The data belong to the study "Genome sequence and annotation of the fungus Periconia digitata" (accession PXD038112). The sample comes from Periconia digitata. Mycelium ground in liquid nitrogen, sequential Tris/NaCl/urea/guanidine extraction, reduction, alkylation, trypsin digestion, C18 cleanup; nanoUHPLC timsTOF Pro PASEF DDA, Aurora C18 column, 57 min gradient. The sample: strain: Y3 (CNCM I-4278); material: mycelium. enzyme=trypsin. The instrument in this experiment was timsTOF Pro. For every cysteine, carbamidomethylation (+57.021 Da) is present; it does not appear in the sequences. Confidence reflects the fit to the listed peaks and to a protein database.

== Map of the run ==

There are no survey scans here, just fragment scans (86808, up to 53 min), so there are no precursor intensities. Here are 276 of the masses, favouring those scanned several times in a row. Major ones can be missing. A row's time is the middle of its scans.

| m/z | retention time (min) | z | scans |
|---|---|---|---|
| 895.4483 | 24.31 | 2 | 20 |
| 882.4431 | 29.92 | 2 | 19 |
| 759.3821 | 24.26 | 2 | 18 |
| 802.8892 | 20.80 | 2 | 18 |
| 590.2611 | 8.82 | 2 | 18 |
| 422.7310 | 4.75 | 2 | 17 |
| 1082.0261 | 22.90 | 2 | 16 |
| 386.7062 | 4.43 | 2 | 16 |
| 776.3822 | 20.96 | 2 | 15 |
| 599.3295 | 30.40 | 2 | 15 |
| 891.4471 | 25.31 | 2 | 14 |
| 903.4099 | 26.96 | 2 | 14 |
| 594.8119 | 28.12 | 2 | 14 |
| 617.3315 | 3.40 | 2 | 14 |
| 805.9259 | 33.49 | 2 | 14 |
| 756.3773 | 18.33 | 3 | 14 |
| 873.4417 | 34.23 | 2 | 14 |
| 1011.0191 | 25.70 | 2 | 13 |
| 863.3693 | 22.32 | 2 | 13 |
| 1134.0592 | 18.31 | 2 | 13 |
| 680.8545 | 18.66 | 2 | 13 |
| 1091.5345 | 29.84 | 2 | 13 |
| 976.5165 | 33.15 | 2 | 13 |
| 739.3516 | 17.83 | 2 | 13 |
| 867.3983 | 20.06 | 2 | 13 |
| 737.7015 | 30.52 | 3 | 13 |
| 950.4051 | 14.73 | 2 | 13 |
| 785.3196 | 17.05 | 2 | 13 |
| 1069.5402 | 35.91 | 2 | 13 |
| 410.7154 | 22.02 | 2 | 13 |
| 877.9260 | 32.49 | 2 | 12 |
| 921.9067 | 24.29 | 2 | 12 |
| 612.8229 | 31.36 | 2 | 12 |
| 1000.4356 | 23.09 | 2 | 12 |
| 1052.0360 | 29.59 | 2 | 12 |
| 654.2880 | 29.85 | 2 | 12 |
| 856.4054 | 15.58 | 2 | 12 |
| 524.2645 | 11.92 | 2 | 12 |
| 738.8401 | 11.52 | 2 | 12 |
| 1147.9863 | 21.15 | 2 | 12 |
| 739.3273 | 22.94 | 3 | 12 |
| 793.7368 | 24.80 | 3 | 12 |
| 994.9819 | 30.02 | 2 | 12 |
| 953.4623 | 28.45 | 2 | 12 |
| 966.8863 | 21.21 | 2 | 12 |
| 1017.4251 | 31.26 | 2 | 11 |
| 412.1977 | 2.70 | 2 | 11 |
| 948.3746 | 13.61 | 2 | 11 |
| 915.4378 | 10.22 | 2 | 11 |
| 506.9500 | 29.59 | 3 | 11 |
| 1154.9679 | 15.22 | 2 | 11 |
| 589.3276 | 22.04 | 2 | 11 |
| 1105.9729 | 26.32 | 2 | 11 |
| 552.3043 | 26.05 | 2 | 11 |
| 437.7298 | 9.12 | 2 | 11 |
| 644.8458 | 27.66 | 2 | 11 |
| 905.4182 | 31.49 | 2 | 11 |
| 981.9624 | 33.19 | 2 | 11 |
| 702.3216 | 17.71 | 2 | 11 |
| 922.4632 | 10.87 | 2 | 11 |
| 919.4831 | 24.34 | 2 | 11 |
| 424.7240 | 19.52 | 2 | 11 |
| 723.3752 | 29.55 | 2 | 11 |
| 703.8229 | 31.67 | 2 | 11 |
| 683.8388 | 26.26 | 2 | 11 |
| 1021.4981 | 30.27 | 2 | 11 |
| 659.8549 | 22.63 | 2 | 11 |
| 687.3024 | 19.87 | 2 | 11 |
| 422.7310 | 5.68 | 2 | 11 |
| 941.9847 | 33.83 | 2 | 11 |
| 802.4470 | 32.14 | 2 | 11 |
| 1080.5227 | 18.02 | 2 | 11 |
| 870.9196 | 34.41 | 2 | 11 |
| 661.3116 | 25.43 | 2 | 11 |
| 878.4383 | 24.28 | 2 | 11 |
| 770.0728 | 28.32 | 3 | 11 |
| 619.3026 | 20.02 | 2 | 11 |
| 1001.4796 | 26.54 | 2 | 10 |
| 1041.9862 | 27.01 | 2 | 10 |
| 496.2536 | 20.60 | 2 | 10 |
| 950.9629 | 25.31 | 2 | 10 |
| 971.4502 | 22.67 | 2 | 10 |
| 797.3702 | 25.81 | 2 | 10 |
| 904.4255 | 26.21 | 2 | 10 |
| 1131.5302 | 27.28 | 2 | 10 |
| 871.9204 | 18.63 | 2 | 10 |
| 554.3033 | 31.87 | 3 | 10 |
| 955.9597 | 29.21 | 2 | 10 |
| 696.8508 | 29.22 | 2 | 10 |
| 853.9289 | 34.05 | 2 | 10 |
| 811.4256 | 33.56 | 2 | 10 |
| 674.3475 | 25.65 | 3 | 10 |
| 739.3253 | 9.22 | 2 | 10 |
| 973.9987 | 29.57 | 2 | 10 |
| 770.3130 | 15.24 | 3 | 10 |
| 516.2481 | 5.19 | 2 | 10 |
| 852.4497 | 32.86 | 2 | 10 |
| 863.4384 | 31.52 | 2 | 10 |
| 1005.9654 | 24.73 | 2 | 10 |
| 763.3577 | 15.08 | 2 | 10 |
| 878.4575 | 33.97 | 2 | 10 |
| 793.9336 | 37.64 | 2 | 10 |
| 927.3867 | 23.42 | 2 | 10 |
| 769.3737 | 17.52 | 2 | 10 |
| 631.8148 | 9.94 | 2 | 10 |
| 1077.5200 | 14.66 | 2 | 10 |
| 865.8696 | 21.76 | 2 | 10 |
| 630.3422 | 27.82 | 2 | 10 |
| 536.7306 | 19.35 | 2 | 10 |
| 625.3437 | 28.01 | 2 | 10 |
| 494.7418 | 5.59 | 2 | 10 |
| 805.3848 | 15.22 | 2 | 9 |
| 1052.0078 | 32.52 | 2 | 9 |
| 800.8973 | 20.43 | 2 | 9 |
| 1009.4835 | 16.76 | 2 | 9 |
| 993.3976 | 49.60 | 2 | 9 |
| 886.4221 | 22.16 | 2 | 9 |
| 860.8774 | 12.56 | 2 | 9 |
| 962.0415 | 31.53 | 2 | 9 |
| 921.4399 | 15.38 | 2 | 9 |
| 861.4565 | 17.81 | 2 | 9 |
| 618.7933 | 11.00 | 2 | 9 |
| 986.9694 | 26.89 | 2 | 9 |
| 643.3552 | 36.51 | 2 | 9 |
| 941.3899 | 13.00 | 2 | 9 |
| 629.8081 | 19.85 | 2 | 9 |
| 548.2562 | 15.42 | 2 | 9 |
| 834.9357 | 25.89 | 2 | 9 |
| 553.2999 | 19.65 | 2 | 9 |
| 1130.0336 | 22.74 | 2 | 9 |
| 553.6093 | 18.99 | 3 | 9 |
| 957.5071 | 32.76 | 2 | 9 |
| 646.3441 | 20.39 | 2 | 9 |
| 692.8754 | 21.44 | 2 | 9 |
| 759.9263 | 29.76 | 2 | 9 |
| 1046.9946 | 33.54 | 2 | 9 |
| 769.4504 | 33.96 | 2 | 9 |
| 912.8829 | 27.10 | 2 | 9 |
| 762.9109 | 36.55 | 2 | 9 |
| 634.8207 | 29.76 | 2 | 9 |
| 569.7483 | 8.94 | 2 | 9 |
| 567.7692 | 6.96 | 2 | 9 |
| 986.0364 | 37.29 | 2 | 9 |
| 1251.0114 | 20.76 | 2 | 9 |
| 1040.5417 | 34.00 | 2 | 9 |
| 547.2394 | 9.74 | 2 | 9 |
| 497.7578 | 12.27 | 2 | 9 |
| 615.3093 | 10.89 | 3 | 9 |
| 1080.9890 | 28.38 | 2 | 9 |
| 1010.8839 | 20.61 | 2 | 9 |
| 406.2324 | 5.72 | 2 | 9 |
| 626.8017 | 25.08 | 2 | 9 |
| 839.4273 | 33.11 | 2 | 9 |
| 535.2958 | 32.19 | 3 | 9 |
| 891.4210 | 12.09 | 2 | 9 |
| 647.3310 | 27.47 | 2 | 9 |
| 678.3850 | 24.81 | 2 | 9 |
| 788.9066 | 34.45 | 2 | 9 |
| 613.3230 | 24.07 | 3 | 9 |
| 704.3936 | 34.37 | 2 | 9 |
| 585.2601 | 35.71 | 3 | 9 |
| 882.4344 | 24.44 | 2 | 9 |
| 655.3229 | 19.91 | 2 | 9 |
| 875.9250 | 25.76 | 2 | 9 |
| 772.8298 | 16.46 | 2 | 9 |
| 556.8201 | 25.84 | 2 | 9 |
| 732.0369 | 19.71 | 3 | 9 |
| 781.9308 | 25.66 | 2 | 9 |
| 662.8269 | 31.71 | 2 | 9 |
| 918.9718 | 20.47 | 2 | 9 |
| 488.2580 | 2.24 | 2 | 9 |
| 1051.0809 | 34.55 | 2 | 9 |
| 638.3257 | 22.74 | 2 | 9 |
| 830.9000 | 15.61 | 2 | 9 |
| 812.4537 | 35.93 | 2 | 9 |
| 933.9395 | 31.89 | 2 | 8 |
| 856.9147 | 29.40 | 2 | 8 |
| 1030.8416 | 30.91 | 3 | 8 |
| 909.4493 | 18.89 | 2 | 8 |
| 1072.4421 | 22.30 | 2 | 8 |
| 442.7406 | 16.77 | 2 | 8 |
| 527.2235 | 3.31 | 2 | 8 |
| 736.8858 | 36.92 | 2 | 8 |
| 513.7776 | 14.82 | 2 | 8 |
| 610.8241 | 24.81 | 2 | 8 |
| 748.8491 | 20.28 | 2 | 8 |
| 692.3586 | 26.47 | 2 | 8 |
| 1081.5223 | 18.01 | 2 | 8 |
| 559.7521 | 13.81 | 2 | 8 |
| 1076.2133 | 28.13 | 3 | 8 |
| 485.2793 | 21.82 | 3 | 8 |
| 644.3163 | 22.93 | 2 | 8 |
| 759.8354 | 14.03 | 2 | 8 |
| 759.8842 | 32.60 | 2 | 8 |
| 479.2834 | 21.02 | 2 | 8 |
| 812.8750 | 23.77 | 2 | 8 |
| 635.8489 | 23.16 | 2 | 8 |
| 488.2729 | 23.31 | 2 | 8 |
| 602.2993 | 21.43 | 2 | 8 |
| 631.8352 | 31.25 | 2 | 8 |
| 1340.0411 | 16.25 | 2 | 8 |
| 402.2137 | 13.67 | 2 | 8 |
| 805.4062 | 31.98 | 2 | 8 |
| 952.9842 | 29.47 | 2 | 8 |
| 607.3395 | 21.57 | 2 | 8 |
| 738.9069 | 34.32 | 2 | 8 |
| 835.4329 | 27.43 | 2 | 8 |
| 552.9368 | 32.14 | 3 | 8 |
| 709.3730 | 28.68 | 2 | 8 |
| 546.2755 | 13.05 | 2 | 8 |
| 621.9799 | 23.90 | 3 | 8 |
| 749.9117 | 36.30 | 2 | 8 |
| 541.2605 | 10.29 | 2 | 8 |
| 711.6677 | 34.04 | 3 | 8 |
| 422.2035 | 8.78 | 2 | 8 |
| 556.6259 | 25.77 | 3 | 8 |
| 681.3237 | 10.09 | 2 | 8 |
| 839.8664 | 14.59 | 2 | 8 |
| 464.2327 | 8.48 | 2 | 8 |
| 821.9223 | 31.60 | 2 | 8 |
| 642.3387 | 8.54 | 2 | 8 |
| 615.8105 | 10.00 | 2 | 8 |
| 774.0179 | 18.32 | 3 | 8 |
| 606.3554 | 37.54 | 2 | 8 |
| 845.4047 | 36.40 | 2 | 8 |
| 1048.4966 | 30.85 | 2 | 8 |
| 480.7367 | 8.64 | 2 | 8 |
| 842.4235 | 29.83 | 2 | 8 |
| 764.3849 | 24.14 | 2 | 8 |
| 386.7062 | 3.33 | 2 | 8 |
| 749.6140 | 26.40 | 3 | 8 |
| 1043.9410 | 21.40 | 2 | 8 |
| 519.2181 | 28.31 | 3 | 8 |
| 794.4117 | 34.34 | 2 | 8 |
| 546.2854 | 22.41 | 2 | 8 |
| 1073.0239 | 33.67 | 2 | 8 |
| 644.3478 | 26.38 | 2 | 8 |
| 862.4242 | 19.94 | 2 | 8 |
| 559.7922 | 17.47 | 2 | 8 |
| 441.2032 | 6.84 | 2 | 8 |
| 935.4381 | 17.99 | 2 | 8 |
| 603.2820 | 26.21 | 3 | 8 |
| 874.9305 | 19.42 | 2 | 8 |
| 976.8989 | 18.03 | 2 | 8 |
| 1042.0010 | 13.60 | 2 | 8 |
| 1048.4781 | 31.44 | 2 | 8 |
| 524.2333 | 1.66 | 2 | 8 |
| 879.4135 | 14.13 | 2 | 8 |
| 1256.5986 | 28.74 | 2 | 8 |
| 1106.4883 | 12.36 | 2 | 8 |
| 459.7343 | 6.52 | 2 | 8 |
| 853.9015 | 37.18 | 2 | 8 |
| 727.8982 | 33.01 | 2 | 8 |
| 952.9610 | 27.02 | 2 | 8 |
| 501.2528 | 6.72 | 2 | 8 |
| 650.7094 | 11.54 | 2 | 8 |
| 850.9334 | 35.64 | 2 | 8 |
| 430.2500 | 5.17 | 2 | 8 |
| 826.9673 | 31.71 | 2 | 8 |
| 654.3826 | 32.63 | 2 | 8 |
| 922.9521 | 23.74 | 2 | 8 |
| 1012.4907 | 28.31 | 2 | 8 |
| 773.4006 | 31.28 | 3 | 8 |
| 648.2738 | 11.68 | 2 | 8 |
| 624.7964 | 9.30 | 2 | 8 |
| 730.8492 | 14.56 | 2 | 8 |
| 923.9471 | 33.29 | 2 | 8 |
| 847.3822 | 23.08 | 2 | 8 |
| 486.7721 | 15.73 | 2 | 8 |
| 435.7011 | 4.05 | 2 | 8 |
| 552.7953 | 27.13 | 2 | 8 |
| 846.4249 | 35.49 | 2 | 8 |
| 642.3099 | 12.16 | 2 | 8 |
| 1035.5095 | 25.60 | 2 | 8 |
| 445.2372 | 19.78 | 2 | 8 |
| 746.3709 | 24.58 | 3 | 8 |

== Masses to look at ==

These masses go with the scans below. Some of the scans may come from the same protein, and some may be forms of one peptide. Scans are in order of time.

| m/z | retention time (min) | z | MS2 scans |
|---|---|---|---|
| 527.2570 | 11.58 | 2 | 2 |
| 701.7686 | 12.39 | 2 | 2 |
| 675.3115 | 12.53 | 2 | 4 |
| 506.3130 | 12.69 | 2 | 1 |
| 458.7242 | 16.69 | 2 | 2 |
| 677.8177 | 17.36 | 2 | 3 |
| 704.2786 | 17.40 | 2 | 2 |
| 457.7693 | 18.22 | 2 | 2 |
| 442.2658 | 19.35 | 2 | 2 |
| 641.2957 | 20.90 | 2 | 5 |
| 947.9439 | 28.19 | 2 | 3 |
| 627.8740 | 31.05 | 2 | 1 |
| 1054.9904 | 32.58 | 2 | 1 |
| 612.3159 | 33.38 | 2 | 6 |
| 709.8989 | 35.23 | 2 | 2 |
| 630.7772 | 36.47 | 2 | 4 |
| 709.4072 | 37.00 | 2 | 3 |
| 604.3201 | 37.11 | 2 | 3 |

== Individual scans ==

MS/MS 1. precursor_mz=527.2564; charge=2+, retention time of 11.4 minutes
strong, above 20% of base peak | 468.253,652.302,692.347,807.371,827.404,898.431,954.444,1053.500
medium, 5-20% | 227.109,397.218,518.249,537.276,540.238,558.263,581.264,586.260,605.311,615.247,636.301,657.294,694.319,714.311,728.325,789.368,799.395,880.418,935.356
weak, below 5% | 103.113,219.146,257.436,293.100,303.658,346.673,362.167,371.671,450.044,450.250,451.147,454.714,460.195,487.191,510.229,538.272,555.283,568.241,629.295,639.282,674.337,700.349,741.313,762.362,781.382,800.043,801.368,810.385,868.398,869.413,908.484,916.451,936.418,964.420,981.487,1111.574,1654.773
Candidates, best first:
1. VFDSHAGIAH 99%
Source protein: glutamine--fructose-6-phosphate transaminase (isomerizing) (PDIGIT_LOCUS15211, A0A9W4UTY2)
Matched peaks:
- a2, 219.146
- y2, 227.109
- y7++, 346.673
- b3, 362.167
- y4, 397.218
- y5, 468.253
- int FDSH, 487.191
- p-H2O++, 518.249
- a5, 558.263
- b5-H2O, 568.241
- b5, 586.260
- y6, 605.311
- a6, 629.295
- b6-H2O, 639.282
- b6, 657.294
- y7-H2O, 674.337
- y7, 692.347
- b7, 714.311
- y8-H2O, 789.368
- y8, 807.371
- b8, 827.404
- b9-H2O, 880.418
- b9, 898.431
- y9-H2O, 936.418
- y9, 954.444
- p, 1053.500

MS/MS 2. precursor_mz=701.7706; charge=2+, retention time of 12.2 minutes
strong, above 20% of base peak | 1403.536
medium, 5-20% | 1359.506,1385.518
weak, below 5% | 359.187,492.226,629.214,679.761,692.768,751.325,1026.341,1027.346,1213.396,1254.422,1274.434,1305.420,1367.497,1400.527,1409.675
Candidates, best first:
1. LVEEQQMDETK, carrying an iron(III) ion in place of three protons (+52.911 Da) at an undetermined site 40%
2. another sequence or form 60%
Source protein: glutamine--fructose-6-phosphate transaminase (isomerizing) (PDIGIT_LOCUS15211, A0A9W4UTY2), if the peptide is right
Matched peaks:
- y3-H2O, 359.187
- y4, 492.226
- p-H2O++, 692.768
- y6, 751.325
- b8, 1026.341

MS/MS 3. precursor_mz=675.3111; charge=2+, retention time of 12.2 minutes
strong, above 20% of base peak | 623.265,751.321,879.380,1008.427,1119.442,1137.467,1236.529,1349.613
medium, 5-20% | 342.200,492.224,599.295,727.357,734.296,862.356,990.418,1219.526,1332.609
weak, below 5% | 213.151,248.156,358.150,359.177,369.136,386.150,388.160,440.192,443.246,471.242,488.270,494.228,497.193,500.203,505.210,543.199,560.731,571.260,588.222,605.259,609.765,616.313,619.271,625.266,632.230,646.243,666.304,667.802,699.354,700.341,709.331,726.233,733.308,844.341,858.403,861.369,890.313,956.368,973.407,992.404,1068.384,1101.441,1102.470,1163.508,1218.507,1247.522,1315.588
Candidates, best first:
1. LVEEQQMDETK 99%
Source protein: glutamine--fructose-6-phosphate transaminase (isomerizing) (PDIGIT_LOCUS15211, A0A9W4UTY2)
Matched peaks:
- y2, 248.156
- b3, 342.200
- int QQM, 388.160
- y7++, 440.192
- a4, 443.246
- b4, 471.242
- y4, 492.224
- y9-NH3++, 560.731
- b5, 599.295
- y5-H2O, 605.259
- y10-H2O++, 609.765
- y5, 623.265
- p-H2O++, 666.304
- b6, 727.357
- y6-H2O, 733.308
- y6-NH3, 734.296
- y6, 751.321
- b7, 858.403
- y7-H2O, 861.369
- y7-NH3, 862.356
- y7, 879.380
- b8, 973.407
- y8-H2O, 990.418
- y8, 1008.427
- b9, 1102.470
- y9-H2O, 1119.442
- y9, 1137.467
- y10-H2O, 1218.507
- y10-NH3, 1219.526
- y10, 1236.529
- p, 1349.613

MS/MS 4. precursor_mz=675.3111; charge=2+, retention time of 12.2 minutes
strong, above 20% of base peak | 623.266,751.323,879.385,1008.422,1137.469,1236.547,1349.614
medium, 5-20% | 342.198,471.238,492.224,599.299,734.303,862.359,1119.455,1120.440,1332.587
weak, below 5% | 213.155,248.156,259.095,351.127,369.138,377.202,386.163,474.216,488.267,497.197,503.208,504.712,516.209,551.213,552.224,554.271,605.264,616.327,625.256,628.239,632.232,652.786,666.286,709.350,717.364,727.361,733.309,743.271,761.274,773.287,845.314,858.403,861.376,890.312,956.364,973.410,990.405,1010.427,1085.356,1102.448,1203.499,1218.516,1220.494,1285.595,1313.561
Same precursor as scan 3 and at about the same time. Recurring here: scan 3's y2, y4, y5, y6, y7, y8, y9 and y10.
Candidates, best first:
1. LVEEQQMDETK 99%
Source protein: glutamine--fructose-6-phosphate transaminase (isomerizing) (PDIGIT_LOCUS15211, A0A9W4UTY2)
Matched peaks:
- b2, 213.155
- y2, 248.156
- b3, 342.198
- y3, 377.202
- int EQQ, 386.163
- b4, 471.238
- y4-H2O, 474.216
- y4, 492.224
- y8++, 504.712
- b5, 599.299
- y5-H2O, 605.264
- y5, 623.266
- b6-H2O, 709.350
- b6, 727.361
- y6-H2O, 733.309
- y6-NH3, 734.303
- y6, 751.323
- b7, 858.403
- y7-H2O, 861.376
- y7-NH3, 862.359
- y7, 879.385
- b8, 973.410
- y8-H2O, 990.405
- y8, 1008.422
- b9, 1102.448
- y9-H2O, 1119.455
- y9-NH3, 1120.440
- y9, 1137.469
- b10, 1203.499
- y10-H2O, 1218.516
- y10, 1236.547
- p, 1349.614

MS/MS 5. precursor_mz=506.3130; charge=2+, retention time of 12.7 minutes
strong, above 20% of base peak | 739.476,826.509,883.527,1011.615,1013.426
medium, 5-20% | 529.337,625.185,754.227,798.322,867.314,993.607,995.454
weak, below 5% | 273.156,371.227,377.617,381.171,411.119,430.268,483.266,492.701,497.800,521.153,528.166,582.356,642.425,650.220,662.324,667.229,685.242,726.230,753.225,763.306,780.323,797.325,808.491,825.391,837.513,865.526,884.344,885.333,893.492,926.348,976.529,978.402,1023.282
Candidates, best first:
1. KGSPLVVGVR 99%
Source protein: glutamine--fructose-6-phosphate transaminase (isomerizing) (PDIGIT_LOCUS15211, A0A9W4UTY2)
Matched peaks:
- b3, 273.156
- p-NH3++, 497.800
- y5, 529.337
- b6, 582.356
- y6, 642.425
- y7, 739.476
- y8-H2O, 808.491
- y8, 826.509
- b9, 837.513
- y9-H2O, 865.526
- y9, 883.527

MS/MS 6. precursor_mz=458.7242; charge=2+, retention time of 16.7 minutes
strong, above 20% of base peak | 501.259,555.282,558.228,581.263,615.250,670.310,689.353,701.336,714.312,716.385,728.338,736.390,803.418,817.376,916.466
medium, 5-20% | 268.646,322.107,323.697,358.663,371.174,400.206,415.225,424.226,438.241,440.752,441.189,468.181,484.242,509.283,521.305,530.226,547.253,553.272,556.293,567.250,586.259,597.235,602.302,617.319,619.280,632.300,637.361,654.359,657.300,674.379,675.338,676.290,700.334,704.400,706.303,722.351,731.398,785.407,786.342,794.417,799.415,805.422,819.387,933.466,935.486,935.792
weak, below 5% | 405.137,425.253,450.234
Against scan 1, the neutral mass is about 137.06 Da lighter. Recurring here: scan 1's b5, b6 and b7. Moved by the same mass: that scan's y7 to 555.282 (y6 here), y8 to 670.310 (y7 here), y9 to 817.376 (y8 here).
Candidates, best first:
1. VFDSHAGIA 99%
Source protein: glutamine--fructose-6-phosphate transaminase (isomerizing) (PDIGIT_LOCUS15211, A0A9W4UTY2)
Matched peaks:
- y6, 555.282
- b5, 586.259
- b6, 657.300
- y7, 670.310
- b7, 714.312
- y8, 817.376

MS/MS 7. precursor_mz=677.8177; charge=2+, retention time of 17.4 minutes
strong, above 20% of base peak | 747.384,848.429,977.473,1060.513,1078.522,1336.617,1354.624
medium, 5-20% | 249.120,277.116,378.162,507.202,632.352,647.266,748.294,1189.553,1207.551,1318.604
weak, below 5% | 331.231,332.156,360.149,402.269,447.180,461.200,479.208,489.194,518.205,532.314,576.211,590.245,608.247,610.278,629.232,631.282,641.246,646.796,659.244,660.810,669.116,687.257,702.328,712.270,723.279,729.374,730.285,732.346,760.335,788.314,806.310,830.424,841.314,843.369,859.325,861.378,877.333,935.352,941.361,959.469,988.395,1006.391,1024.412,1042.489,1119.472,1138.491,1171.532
Candidates, best first:
1. FETETDTEAIAK 99%
Source protein: glutamine--fructose-6-phosphate transaminase (isomerizing) (PDIGIT_LOCUS15211, A0A9W4UTY2)
Matched peaks:
- a2, 249.120
- b2, 277.116
- y3, 331.231
- b3-H2O, 360.149
- b3, 378.162
- y4, 402.269
- a4, 479.208
- b4-H2O, 489.194
- b4, 507.202
- b5-H2O, 590.245
- b5, 608.247
- y6, 632.352
- b6, 723.279
- y7-H2O, 729.374
- y7, 747.384
- b7-H2O, 806.310
- y8-H2O, 830.424
- y8, 848.429
- b8-H2O, 935.352
- y9-H2O, 959.469
- y9, 977.473
- b9-H2O, 1006.391
- b9, 1024.412
- y10-H2O, 1060.513
- y10, 1078.522
- b10-H2O, 1119.472
- y11-H2O, 1189.553
- y11, 1207.551
- p, 1354.624

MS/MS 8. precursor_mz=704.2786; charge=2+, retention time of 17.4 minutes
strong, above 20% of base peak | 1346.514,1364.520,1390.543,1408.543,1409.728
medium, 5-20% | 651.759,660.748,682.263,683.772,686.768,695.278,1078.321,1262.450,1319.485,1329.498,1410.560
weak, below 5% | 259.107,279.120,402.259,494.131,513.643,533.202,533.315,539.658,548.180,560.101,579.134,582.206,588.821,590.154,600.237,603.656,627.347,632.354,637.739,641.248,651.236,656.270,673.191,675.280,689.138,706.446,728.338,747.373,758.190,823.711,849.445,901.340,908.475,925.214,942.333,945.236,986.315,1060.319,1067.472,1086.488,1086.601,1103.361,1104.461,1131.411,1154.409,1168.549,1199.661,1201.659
Candidates, best first:
1. FETETDTEAIAK + an iron(III) ion in place of three protons (+52.911 Da) (site open) 40%
2. another sequence or form 60%
Source protein: glutamine--fructose-6-phosphate transaminase (isomerizing) (PDIGIT_LOCUS15211, A0A9W4UTY2), if the peptide is right
Matched peaks:
- b2-H2O, 259.107
- y6, 632.354
- p-H2O++, 695.278
- b6-H2O, 758.190
- y8, 901.340

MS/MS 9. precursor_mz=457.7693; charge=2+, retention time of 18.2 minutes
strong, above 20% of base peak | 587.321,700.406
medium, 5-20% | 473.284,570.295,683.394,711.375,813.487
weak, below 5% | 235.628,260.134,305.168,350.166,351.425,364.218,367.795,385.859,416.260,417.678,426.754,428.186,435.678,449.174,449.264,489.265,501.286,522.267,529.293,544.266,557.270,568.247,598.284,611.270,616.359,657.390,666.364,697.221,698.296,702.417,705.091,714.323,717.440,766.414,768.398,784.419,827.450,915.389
Candidates, best first:
1. TLINGLQR 99%
Source protein: glutamine--fructose-6-phosphate transaminase (isomerizing) (PDIGIT_LOCUS15211, A0A9W4UTY2)
Matched peaks:
- y3, 416.260
- p-NH3++, 449.264
- y4, 473.284
- y5-NH3, 570.295
- y5, 587.321
- y6, 700.406
- y7, 813.487

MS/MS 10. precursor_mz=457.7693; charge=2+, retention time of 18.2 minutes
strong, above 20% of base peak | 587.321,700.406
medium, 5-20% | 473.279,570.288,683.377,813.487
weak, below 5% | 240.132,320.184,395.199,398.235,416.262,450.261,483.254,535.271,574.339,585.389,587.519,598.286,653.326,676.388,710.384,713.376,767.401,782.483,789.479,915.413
Same precursor as scan 9 and at about the same time. Recurring here: that scan's y3, y4, y5, y6 and y7.
Candidates, best first:
1. TLINGLQR 99%
Source protein: glutamine--fructose-6-phosphate transaminase (isomerizing) (PDIGIT_LOCUS15211, A0A9W4UTY2)
Matched peaks:
- int LING, 398.235
- y3, 416.262
- y4, 473.279
- y5, 587.321
- y6-NH3, 683.377
- y6, 700.406
- y7, 813.487

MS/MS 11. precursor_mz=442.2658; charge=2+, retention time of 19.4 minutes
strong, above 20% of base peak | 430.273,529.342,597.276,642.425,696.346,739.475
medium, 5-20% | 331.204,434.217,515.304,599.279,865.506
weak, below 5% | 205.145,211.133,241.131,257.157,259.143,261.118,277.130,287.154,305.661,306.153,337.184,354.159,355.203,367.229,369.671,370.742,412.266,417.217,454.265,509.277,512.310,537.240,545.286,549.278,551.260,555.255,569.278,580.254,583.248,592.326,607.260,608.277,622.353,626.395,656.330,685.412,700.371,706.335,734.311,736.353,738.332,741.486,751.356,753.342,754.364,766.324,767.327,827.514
Against scan 5, the neutral mass is about 128.09 Da lighter. The peaks in common include scan 5's y5, y6 and y7. Shifted by that mass: that scan's b6 to 454.265 (b5 here).
Candidates, best first:
1. GSPLVVGVR 99%
Source protein: glutamine--fructose-6-phosphate transaminase (isomerizing) (PDIGIT_LOCUS15211, A0A9W4UTY2)
Matched peaks:
- y2-NH3, 257.157
- y3, 331.204
- b4-H2O, 337.184
- y4-H2O, 412.266
- y4, 430.273
- b5, 454.265
- y5-NH3, 512.310
- y5, 529.342
- y6, 642.425
- y7, 739.475

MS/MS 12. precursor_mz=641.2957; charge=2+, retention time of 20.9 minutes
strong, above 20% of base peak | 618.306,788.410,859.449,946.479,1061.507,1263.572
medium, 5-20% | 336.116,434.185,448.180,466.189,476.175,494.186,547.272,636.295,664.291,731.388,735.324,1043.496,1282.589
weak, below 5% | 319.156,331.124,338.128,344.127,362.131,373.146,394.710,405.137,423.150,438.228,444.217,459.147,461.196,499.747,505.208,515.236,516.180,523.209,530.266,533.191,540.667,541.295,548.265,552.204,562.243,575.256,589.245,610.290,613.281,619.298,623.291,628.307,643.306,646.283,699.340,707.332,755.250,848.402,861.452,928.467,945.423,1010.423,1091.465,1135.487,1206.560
Candidates, best first:
1. GYDSAGLAIDGDK 99%
Source protein: glutamine--fructose-6-phosphate transaminase (isomerizing) (PDIGIT_LOCUS15211, A0A9W4UTY2)
Matched peaks:
- y3, 319.156
- int DSAG, 331.124
- b3, 336.116
- y8++, 394.710
- b4-H2O, 405.137
- b4, 423.150
- y4, 434.185
- a5, 466.189
- b5-H2O, 476.175
- b5, 494.186
- b6-H2O, 533.191
- y5, 547.272
- y6, 618.306
- a7, 636.295
- b7-H2O, 646.283
- b7, 664.291
- a8, 707.332
- y7, 731.388
- b8, 735.324
- y8, 788.410
- b9, 848.402
- y9, 859.449
- y10-H2O, 928.467
- b10-H2O, 945.423
- y10, 946.479
- y11-H2O, 1043.496
- y11, 1061.507
- b12, 1135.487
- y12-H2O, 1206.560

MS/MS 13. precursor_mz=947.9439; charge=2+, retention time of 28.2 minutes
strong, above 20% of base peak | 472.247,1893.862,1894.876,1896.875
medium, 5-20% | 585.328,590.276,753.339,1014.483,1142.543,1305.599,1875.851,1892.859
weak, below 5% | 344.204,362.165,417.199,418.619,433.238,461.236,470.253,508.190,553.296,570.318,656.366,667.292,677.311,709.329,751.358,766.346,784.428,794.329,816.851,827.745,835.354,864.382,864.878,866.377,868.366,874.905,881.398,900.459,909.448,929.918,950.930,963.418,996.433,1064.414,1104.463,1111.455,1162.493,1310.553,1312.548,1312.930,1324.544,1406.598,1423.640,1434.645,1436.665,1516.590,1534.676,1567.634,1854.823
Candidates, best first:
1. FVDVEYQDDQALPAER 99%
Source protein: glutamine--fructose-6-phosphate transaminase (isomerizing) (PDIGIT_LOCUS15211, A0A9W4UTY2)
Matched peaks:
- b3, 362.165
- b4, 461.236
- y4, 472.247
- y5, 585.328
- b5, 590.276
- y6, 656.366
- b6, 753.339
- y7, 784.428
- b7-NH3, 864.382
- b7, 881.398
- b8, 996.433
- y9, 1014.483
- b9, 1111.455
- y10, 1142.543
- y11, 1305.599
- b11, 1310.553
- b12-NH3, 1406.598
- b12, 1423.640
- y12, 1434.645
- p, 1894.876

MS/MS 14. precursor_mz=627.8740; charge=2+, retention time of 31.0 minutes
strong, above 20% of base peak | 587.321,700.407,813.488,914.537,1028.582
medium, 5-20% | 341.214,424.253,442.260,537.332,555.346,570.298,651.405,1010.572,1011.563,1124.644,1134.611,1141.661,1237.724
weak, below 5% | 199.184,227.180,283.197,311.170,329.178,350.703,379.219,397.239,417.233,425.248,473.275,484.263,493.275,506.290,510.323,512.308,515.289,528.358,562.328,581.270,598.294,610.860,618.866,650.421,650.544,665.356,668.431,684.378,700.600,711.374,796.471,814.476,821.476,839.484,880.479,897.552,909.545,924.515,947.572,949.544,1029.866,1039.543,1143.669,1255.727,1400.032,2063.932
Relative to scan 9, this peptide measures about 340.21 Da heavier. The peaks in common include that scan's y4, y5, y6 and y7.
Candidates, best first:
1. ILNTLINGLQR 99%
Source protein: glutamine--fructose-6-phosphate transaminase (isomerizing) (PDIGIT_LOCUS15211, A0A9W4UTY2)
Matched peaks:
- a2, 199.184
- int LNT-H2O, 311.170
- int LNT, 329.178
- b3, 341.214
- y6++, 350.703
- b4-H2O, 424.253
- b4, 442.260
- y4, 473.275
- y9-NH3++, 506.290
- b5-H2O, 537.332
- b5, 555.346
- y10-H2O++, 562.328
- y5-NH3, 570.298
- y5, 587.321
- p-H2O++, 618.866
- b6-H2O, 650.421
- b6-NH3, 651.405
- b6, 668.431
- y6, 700.407
- y7-NH3, 796.471
- y7, 813.488
- b8-H2O, 821.476
- b8, 839.484
- y8, 914.537
- y9-H2O, 1010.572
- y9-NH3, 1011.563
- y9, 1028.582
- y10-NH3, 1124.644
- y10, 1141.661

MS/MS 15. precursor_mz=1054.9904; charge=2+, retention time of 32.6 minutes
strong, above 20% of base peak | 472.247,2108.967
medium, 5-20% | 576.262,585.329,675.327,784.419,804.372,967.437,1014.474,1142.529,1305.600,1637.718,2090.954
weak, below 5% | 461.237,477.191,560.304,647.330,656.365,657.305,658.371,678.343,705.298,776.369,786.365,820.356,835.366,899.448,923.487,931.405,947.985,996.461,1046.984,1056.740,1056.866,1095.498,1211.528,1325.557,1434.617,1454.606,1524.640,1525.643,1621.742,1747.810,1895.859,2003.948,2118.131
Relative to scan 13, the neutral mass is about 214.09 Da heavier. Recurring here: that scan's y4, y5, y6, y7, y9, y10, y11 and y12. Shifted by that mass: that scan's b3 to 576.262 (b5 here), b4 to 675.327 (b6 here), b5 to 804.372 (b7 here), b6 to 967.437 (b8 here), b7 to 1095.498 (b9 here).
Candidates, best first:
1. VDFVDVEYQDDQALPAER 99%
Source protein: glutamine--fructose-6-phosphate transaminase (isomerizing) (PDIGIT_LOCUS15211, A0A9W4UTY2)
Matched peaks:
- b4, 461.237
- y4, 472.247
- int DFVD, 477.191
- b5, 576.262
- y5, 585.329
- a6, 647.330
- y6, 656.365
- b6, 675.327
- y7, 784.419
- b7-H2O, 786.365
- b7, 804.372
- y8, 899.448
- b8, 967.437
- y9-H2O, 996.461
- y9, 1014.474
- b9, 1095.498
- y10, 1142.529
- y11, 1305.600
- b11, 1325.557
- y12, 1434.617
- b13, 1524.640
- b13 isotope, 1525.643
- b14, 1637.718
- y15, 1747.810
- p, 2108.967

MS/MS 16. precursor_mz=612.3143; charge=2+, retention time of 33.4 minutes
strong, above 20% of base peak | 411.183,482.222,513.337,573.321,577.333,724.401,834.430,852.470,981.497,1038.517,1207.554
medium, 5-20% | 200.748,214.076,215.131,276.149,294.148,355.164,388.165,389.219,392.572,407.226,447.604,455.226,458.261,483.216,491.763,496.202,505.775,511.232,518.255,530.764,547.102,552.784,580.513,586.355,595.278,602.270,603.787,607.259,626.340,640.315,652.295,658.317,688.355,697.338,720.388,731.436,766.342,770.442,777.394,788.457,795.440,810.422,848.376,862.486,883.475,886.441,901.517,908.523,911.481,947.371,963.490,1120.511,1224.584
Candidates, best first:
1. ELEGAFGLLM(ox)K 99%
Source protein: glutamine--fructose-6-phosphate transaminase (isomerizing) (PDIGIT_LOCUS15211, A0A9W4UTY2)
Matched peaks:
- y2, 294.148
- y3-H2O, 389.219
- y3, 407.226
- b4-H2O, 411.183
- b5-H2O, 482.222
- y5-CH4SO, 513.337
- y5, 577.333
- y6, 724.401
- y7-CH4SO, 731.436
- y8-CH4SO, 788.457
- y7, 795.440
- y8, 852.470
- y9-H2O, 963.490
- y9, 981.497
Probably mixed in: WGFGGFPVTEK, charge 2, m/z 612.80; its peaks: y5 573.321, y6 720.388, y8 834.430, y10 1038.517

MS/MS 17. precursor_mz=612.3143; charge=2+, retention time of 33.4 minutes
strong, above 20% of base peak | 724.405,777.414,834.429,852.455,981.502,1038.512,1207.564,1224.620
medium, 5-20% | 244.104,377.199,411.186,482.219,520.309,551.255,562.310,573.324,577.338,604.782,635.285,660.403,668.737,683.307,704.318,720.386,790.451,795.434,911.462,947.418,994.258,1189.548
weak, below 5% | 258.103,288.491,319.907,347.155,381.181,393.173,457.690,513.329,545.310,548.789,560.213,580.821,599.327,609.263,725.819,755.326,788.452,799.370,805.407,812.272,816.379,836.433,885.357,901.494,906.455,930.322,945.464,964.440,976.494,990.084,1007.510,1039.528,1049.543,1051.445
The same precursor as scan 16 and at about the same time. Recurring here: that scan's y5, y6, y7, y8 and y9.
Candidates, best first:
1. ELEGAFGLLM(ox)K 99%
Source protein: glutamine--fructose-6-phosphate transaminase (isomerizing) (PDIGIT_LOCUS15211, A0A9W4UTY2)
Matched peaks:
- b4-H2O, 411.186
- b5-H2O, 482.219
- y4, 520.309
- y5, 577.338
- y6-CH4SO, 660.403
- b7, 704.318
- y6, 724.405
- y7, 795.434
- y8, 852.455
- y9, 981.502
Probably mixed in: WGFGGFPVTEK, charge 2, m/z 612.80; its peaks: b2 244.104, y3 377.199, y6 720.386, y8 834.429, y10 1038.512

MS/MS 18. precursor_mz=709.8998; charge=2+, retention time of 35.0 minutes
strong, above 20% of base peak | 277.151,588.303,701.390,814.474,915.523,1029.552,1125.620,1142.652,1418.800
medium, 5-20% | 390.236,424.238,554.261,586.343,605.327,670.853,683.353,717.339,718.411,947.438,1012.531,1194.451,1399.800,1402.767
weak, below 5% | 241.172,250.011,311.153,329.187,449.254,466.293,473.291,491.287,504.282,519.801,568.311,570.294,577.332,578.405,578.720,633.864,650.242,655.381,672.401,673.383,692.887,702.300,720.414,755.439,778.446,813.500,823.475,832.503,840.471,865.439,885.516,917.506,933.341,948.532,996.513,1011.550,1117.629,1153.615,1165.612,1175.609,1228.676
Candidates, best first:
1. YILNTLIN(deam)GLQR 95%
Source protein: glutamine--fructose-6-phosphate transaminase (isomerizing) (PDIGIT_LOCUS15211, A0A9W4UTY2)
Matched peaks:
- b2, 277.151
- b3, 390.236
- y8-H2O++, 449.254
- y4, 473.291
- b4, 504.282
- a5, 577.332
- y5, 588.303
- b5, 605.327
- y6, 701.390
- b6, 718.411
- b7-H2O, 813.500
- y7, 814.474
- y8, 915.523
- y9-H2O, 1011.550
- y9-NH3, 1012.531
- y9, 1029.552
- y10-NH3, 1125.620
- y10, 1142.652
- p, 1418.800

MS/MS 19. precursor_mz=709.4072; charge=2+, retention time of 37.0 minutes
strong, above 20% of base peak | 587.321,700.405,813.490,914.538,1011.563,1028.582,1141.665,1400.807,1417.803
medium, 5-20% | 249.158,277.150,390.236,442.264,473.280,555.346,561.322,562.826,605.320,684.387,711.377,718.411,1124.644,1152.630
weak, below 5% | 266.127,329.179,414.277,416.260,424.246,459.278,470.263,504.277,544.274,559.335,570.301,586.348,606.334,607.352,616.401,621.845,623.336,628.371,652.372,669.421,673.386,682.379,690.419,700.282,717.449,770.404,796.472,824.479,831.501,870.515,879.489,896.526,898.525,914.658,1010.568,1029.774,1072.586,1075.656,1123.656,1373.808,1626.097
Against scan 18, this peptide measures about 0.99 Da lighter. Shared peaks include that scan's b2, b3, b4, b5, b6 and y4. Shifted by that mass: scan 18's y5 to 587.321, y6 to 700.405, y7 to 813.490, y8 to 914.538, y9 to 1028.582.
Candidates, best first:
1. YILNTLINGLQR 99%
Source protein: glutamine--fructose-6-phosphate transaminase (isomerizing) (PDIGIT_LOCUS15211, A0A9W4UTY2)
Matched peaks:
- a2, 249.158
- b2, 277.150
- int LNT, 329.179
- b3, 390.236
- y3, 416.260
- int ILNT, 442.264
- y4, 473.280
- b4, 504.277
- y10-NH3++, 562.826
- y5-NH3, 570.301
- y5, 587.321
- b5, 605.320
- a6, 690.419
- y6, 700.405
- b6, 718.411
- y7-NH3, 796.472
- y7, 813.490
- b7, 831.501
- y8-H2O, 896.526
- y8, 914.538
- y9-H2O, 1010.568
- y9-NH3, 1011.563
- y9, 1028.582
- y10-H2O, 1123.656
- y10-NH3, 1124.644
- y10, 1141.665
- p, 1417.803

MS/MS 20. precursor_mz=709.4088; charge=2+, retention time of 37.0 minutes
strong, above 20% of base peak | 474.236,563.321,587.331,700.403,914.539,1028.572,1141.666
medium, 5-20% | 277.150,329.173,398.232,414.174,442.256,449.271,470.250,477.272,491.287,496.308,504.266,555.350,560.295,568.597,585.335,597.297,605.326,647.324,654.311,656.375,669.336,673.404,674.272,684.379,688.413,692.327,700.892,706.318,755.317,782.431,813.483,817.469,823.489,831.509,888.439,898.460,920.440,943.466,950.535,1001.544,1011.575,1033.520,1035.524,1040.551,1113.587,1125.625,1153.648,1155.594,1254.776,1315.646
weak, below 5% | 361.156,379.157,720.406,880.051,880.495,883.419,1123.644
The same precursor as scan 19 and at about the same time. Recurring here: that scan's b5, b7, y5, y6, y7, y8, y9 and y10.
Candidates, best first:
1. YILNTLINGLQR 99%
Source protein: glutamine--fructose-6-phosphate transaminase (isomerizing) (PDIGIT_LOCUS15211, A0A9W4UTY2)
Matched peaks:
- b2, 277.150
- y5, 587.331
- b5, 605.326
- y6, 700.403
- p-NH3++, 700.892
- y7, 813.483
- b7, 831.509
- y8, 914.539
- y9-NH3, 1011.575
- y9, 1028.572
- y10-H2O, 1123.644
- y10, 1141.666
- y11, 1254.776

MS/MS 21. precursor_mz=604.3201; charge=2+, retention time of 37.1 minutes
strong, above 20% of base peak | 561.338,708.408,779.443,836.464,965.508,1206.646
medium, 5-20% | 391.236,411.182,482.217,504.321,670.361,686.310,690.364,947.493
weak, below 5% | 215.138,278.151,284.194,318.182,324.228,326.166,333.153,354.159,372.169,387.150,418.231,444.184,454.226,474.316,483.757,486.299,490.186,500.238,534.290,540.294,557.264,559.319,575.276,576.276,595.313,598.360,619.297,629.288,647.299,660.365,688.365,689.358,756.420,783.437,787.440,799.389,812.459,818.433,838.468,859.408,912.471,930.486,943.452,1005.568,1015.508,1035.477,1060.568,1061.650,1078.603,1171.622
Compared with scan 16, the neutral mass is about 15.99 Da lighter. Shifted by that mass: that scan's y3 to 391.236, y5 to 561.338, y6 to 708.408, y7 to 779.443, y8 to 836.464.
Candidates, best first:
1. ELEGAFGLLMK 99%
Source protein: glutamine--fructose-6-phosphate transaminase (isomerizing) (PDIGIT_LOCUS15211, A0A9W4UTY2)
Matched peaks:
- a2, 215.138
- y2, 278.151
- int GLL, 284.194
- int FGL, 318.182
- int GAFG, 333.153
- b3-H2O, 354.159
- b3, 372.169
- y3, 391.236
- b4-H2O, 411.182
- b5-H2O, 482.217
- b5, 500.238
- y4, 504.321
- y5, 561.338
- p-H2O++, 595.313
- b6-H2O, 629.288
- b6, 647.299
- b7-H2O, 686.310
- y6, 708.408
- y7, 779.443
- b8-H2O, 799.389
- y8, 836.464
- b9-H2O, 912.471
- b9, 930.486
- y9-H2O, 947.493
- y9, 965.508
- y10-H2O, 1060.568
- y10, 1078.603

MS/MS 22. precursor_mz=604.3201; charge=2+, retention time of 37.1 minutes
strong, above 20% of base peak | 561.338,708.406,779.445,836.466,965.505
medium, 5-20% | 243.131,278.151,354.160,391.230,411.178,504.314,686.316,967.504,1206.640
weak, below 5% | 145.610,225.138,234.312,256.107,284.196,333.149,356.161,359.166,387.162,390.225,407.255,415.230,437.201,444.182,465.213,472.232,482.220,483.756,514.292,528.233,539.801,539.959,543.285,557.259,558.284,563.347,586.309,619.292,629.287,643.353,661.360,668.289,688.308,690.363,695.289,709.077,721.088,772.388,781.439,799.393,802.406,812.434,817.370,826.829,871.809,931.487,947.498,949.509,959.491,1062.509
Same precursor as scan 21 and at about the same time. The peaks in common include scan 21's y2, y3, y4, y5, y6, y7, y8 and y9.
Candidates, best first:
1. ELEGAFGLLMK 99%
Source protein: glutamine--fructose-6-phosphate transaminase (isomerizing) (PDIGIT_LOCUS15211, A0A9W4UTY2)
Matched peaks:
- b2, 243.131
- y2, 278.151
- int GLL, 284.196
- b3-H2O, 354.160
- y7++, 390.225
- y3, 391.230
- b4-H2O, 411.178
- b5-H2O, 482.220
- y4, 504.314
- y10++, 539.801
- y5, 561.338
- b6-H2O, 629.287
- b7-H2O, 686.316
- y6, 708.406
- y7, 779.445
- b8-H2O, 799.393
- y8, 836.466
- y9-H2O, 947.498
- y9, 965.505

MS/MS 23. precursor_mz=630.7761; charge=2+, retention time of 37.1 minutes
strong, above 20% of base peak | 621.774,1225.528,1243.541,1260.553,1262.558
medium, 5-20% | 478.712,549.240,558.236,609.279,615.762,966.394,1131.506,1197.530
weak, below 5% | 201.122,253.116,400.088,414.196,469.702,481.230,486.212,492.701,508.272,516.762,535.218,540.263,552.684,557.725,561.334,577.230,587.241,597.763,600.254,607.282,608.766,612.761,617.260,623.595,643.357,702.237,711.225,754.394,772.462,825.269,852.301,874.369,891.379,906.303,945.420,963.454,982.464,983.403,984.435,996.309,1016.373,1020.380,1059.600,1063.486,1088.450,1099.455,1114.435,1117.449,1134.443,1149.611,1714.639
Candidates, best first: unassigned

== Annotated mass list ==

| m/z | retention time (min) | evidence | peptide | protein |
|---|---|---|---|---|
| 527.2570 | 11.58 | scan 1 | VFDSHAGIAH | glutamine--fructose-6-phosphate transaminase (isomerizing) (A0A9W4UTY2) |
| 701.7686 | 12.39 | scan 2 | LVEEQQMDETK with an iron(III) ion in place of three protons (+52.911 Da); the site is not settled (only a guess) | glutamine--fructose-6-phosphate transaminase (isomerizing) (A0A9W4UTY2), if the peptide is right |
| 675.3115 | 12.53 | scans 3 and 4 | LVEEQQMDETK | glutamine--fructose-6-phosphate transaminase (isomerizing) (A0A9W4UTY2) |
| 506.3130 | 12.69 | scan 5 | KGSPLVVGVR | glutamine--fructose-6-phosphate transaminase (isomerizing) (A0A9W4UTY2) |
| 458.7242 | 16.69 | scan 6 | VFDSHAGIA | glutamine--fructose-6-phosphate transaminase (isomerizing) (A0A9W4UTY2) |
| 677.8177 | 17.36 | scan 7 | FETETDTEAIAK | glutamine--fructose-6-phosphate transaminase (isomerizing) (A0A9W4UTY2) |
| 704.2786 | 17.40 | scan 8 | FETETDTEAIAK + an iron(III) ion in place of three protons (+52.911 Da) (site open) (only a guess) | glutamine--fructose-6-phosphate transaminase (isomerizing) (A0A9W4UTY2), if the peptide is right |
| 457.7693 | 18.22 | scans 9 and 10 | TLINGLQR | glutamine--fructose-6-phosphate transaminase (isomerizing) (A0A9W4UTY2) |
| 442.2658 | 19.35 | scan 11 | GSPLVVGVR | glutamine--fructose-6-phosphate transaminase (isomerizing) (A0A9W4UTY2) |
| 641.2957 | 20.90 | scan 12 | GYDSAGLAIDGDK | glutamine--fructose-6-phosphate transaminase (isomerizing) (A0A9W4UTY2) |
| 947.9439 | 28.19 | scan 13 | FVDVEYQDDQALPAER | glutamine--fructose-6-phosphate transaminase (isomerizing) (A0A9W4UTY2) |
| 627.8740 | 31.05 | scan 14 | ILNTLINGLQR | glutamine--fructose-6-phosphate transaminase (isomerizing) (A0A9W4UTY2) |
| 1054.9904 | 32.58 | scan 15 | VDFVDVEYQDDQALPAER | glutamine--fructose-6-phosphate transaminase (isomerizing) (A0A9W4UTY2) |
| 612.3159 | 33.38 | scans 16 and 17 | ELEGAFGLLM(ox)K | glutamine--fructose-6-phosphate transaminase (isomerizing) (A0A9W4UTY2) |
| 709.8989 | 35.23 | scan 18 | YILNTLIN(deam)GLQR | glutamine--fructose-6-phosphate transaminase (isomerizing) (A0A9W4UTY2) |
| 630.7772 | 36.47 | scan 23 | unknown | - |
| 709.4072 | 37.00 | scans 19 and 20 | YILNTLINGLQR | glutamine--fructose-6-phosphate transaminase (isomerizing) (A0A9W4UTY2) |
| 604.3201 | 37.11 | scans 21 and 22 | ELEGAFGLLMK | glutamine--fructose-6-phosphate transaminase (isomerizing) (A0A9W4UTY2) |

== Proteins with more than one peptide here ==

- Scans 1, 3, 4, 5, 6, 7, 9, 10, 11, 12, 13, 14, 15, 16, 17, 18, 19, 20, 21 and 22: 13 peptides of glutamine--fructose-6-phosphate transaminase (isomerizing) (PDIGIT_LOCUS15211, A0A9W4UTY2). These scans cover residues 18-29, 34-46, 65-85, 135-146, 170-180, 193-202 and 209-226 of its 692 residues. Scans 2 and 8 may belong here too.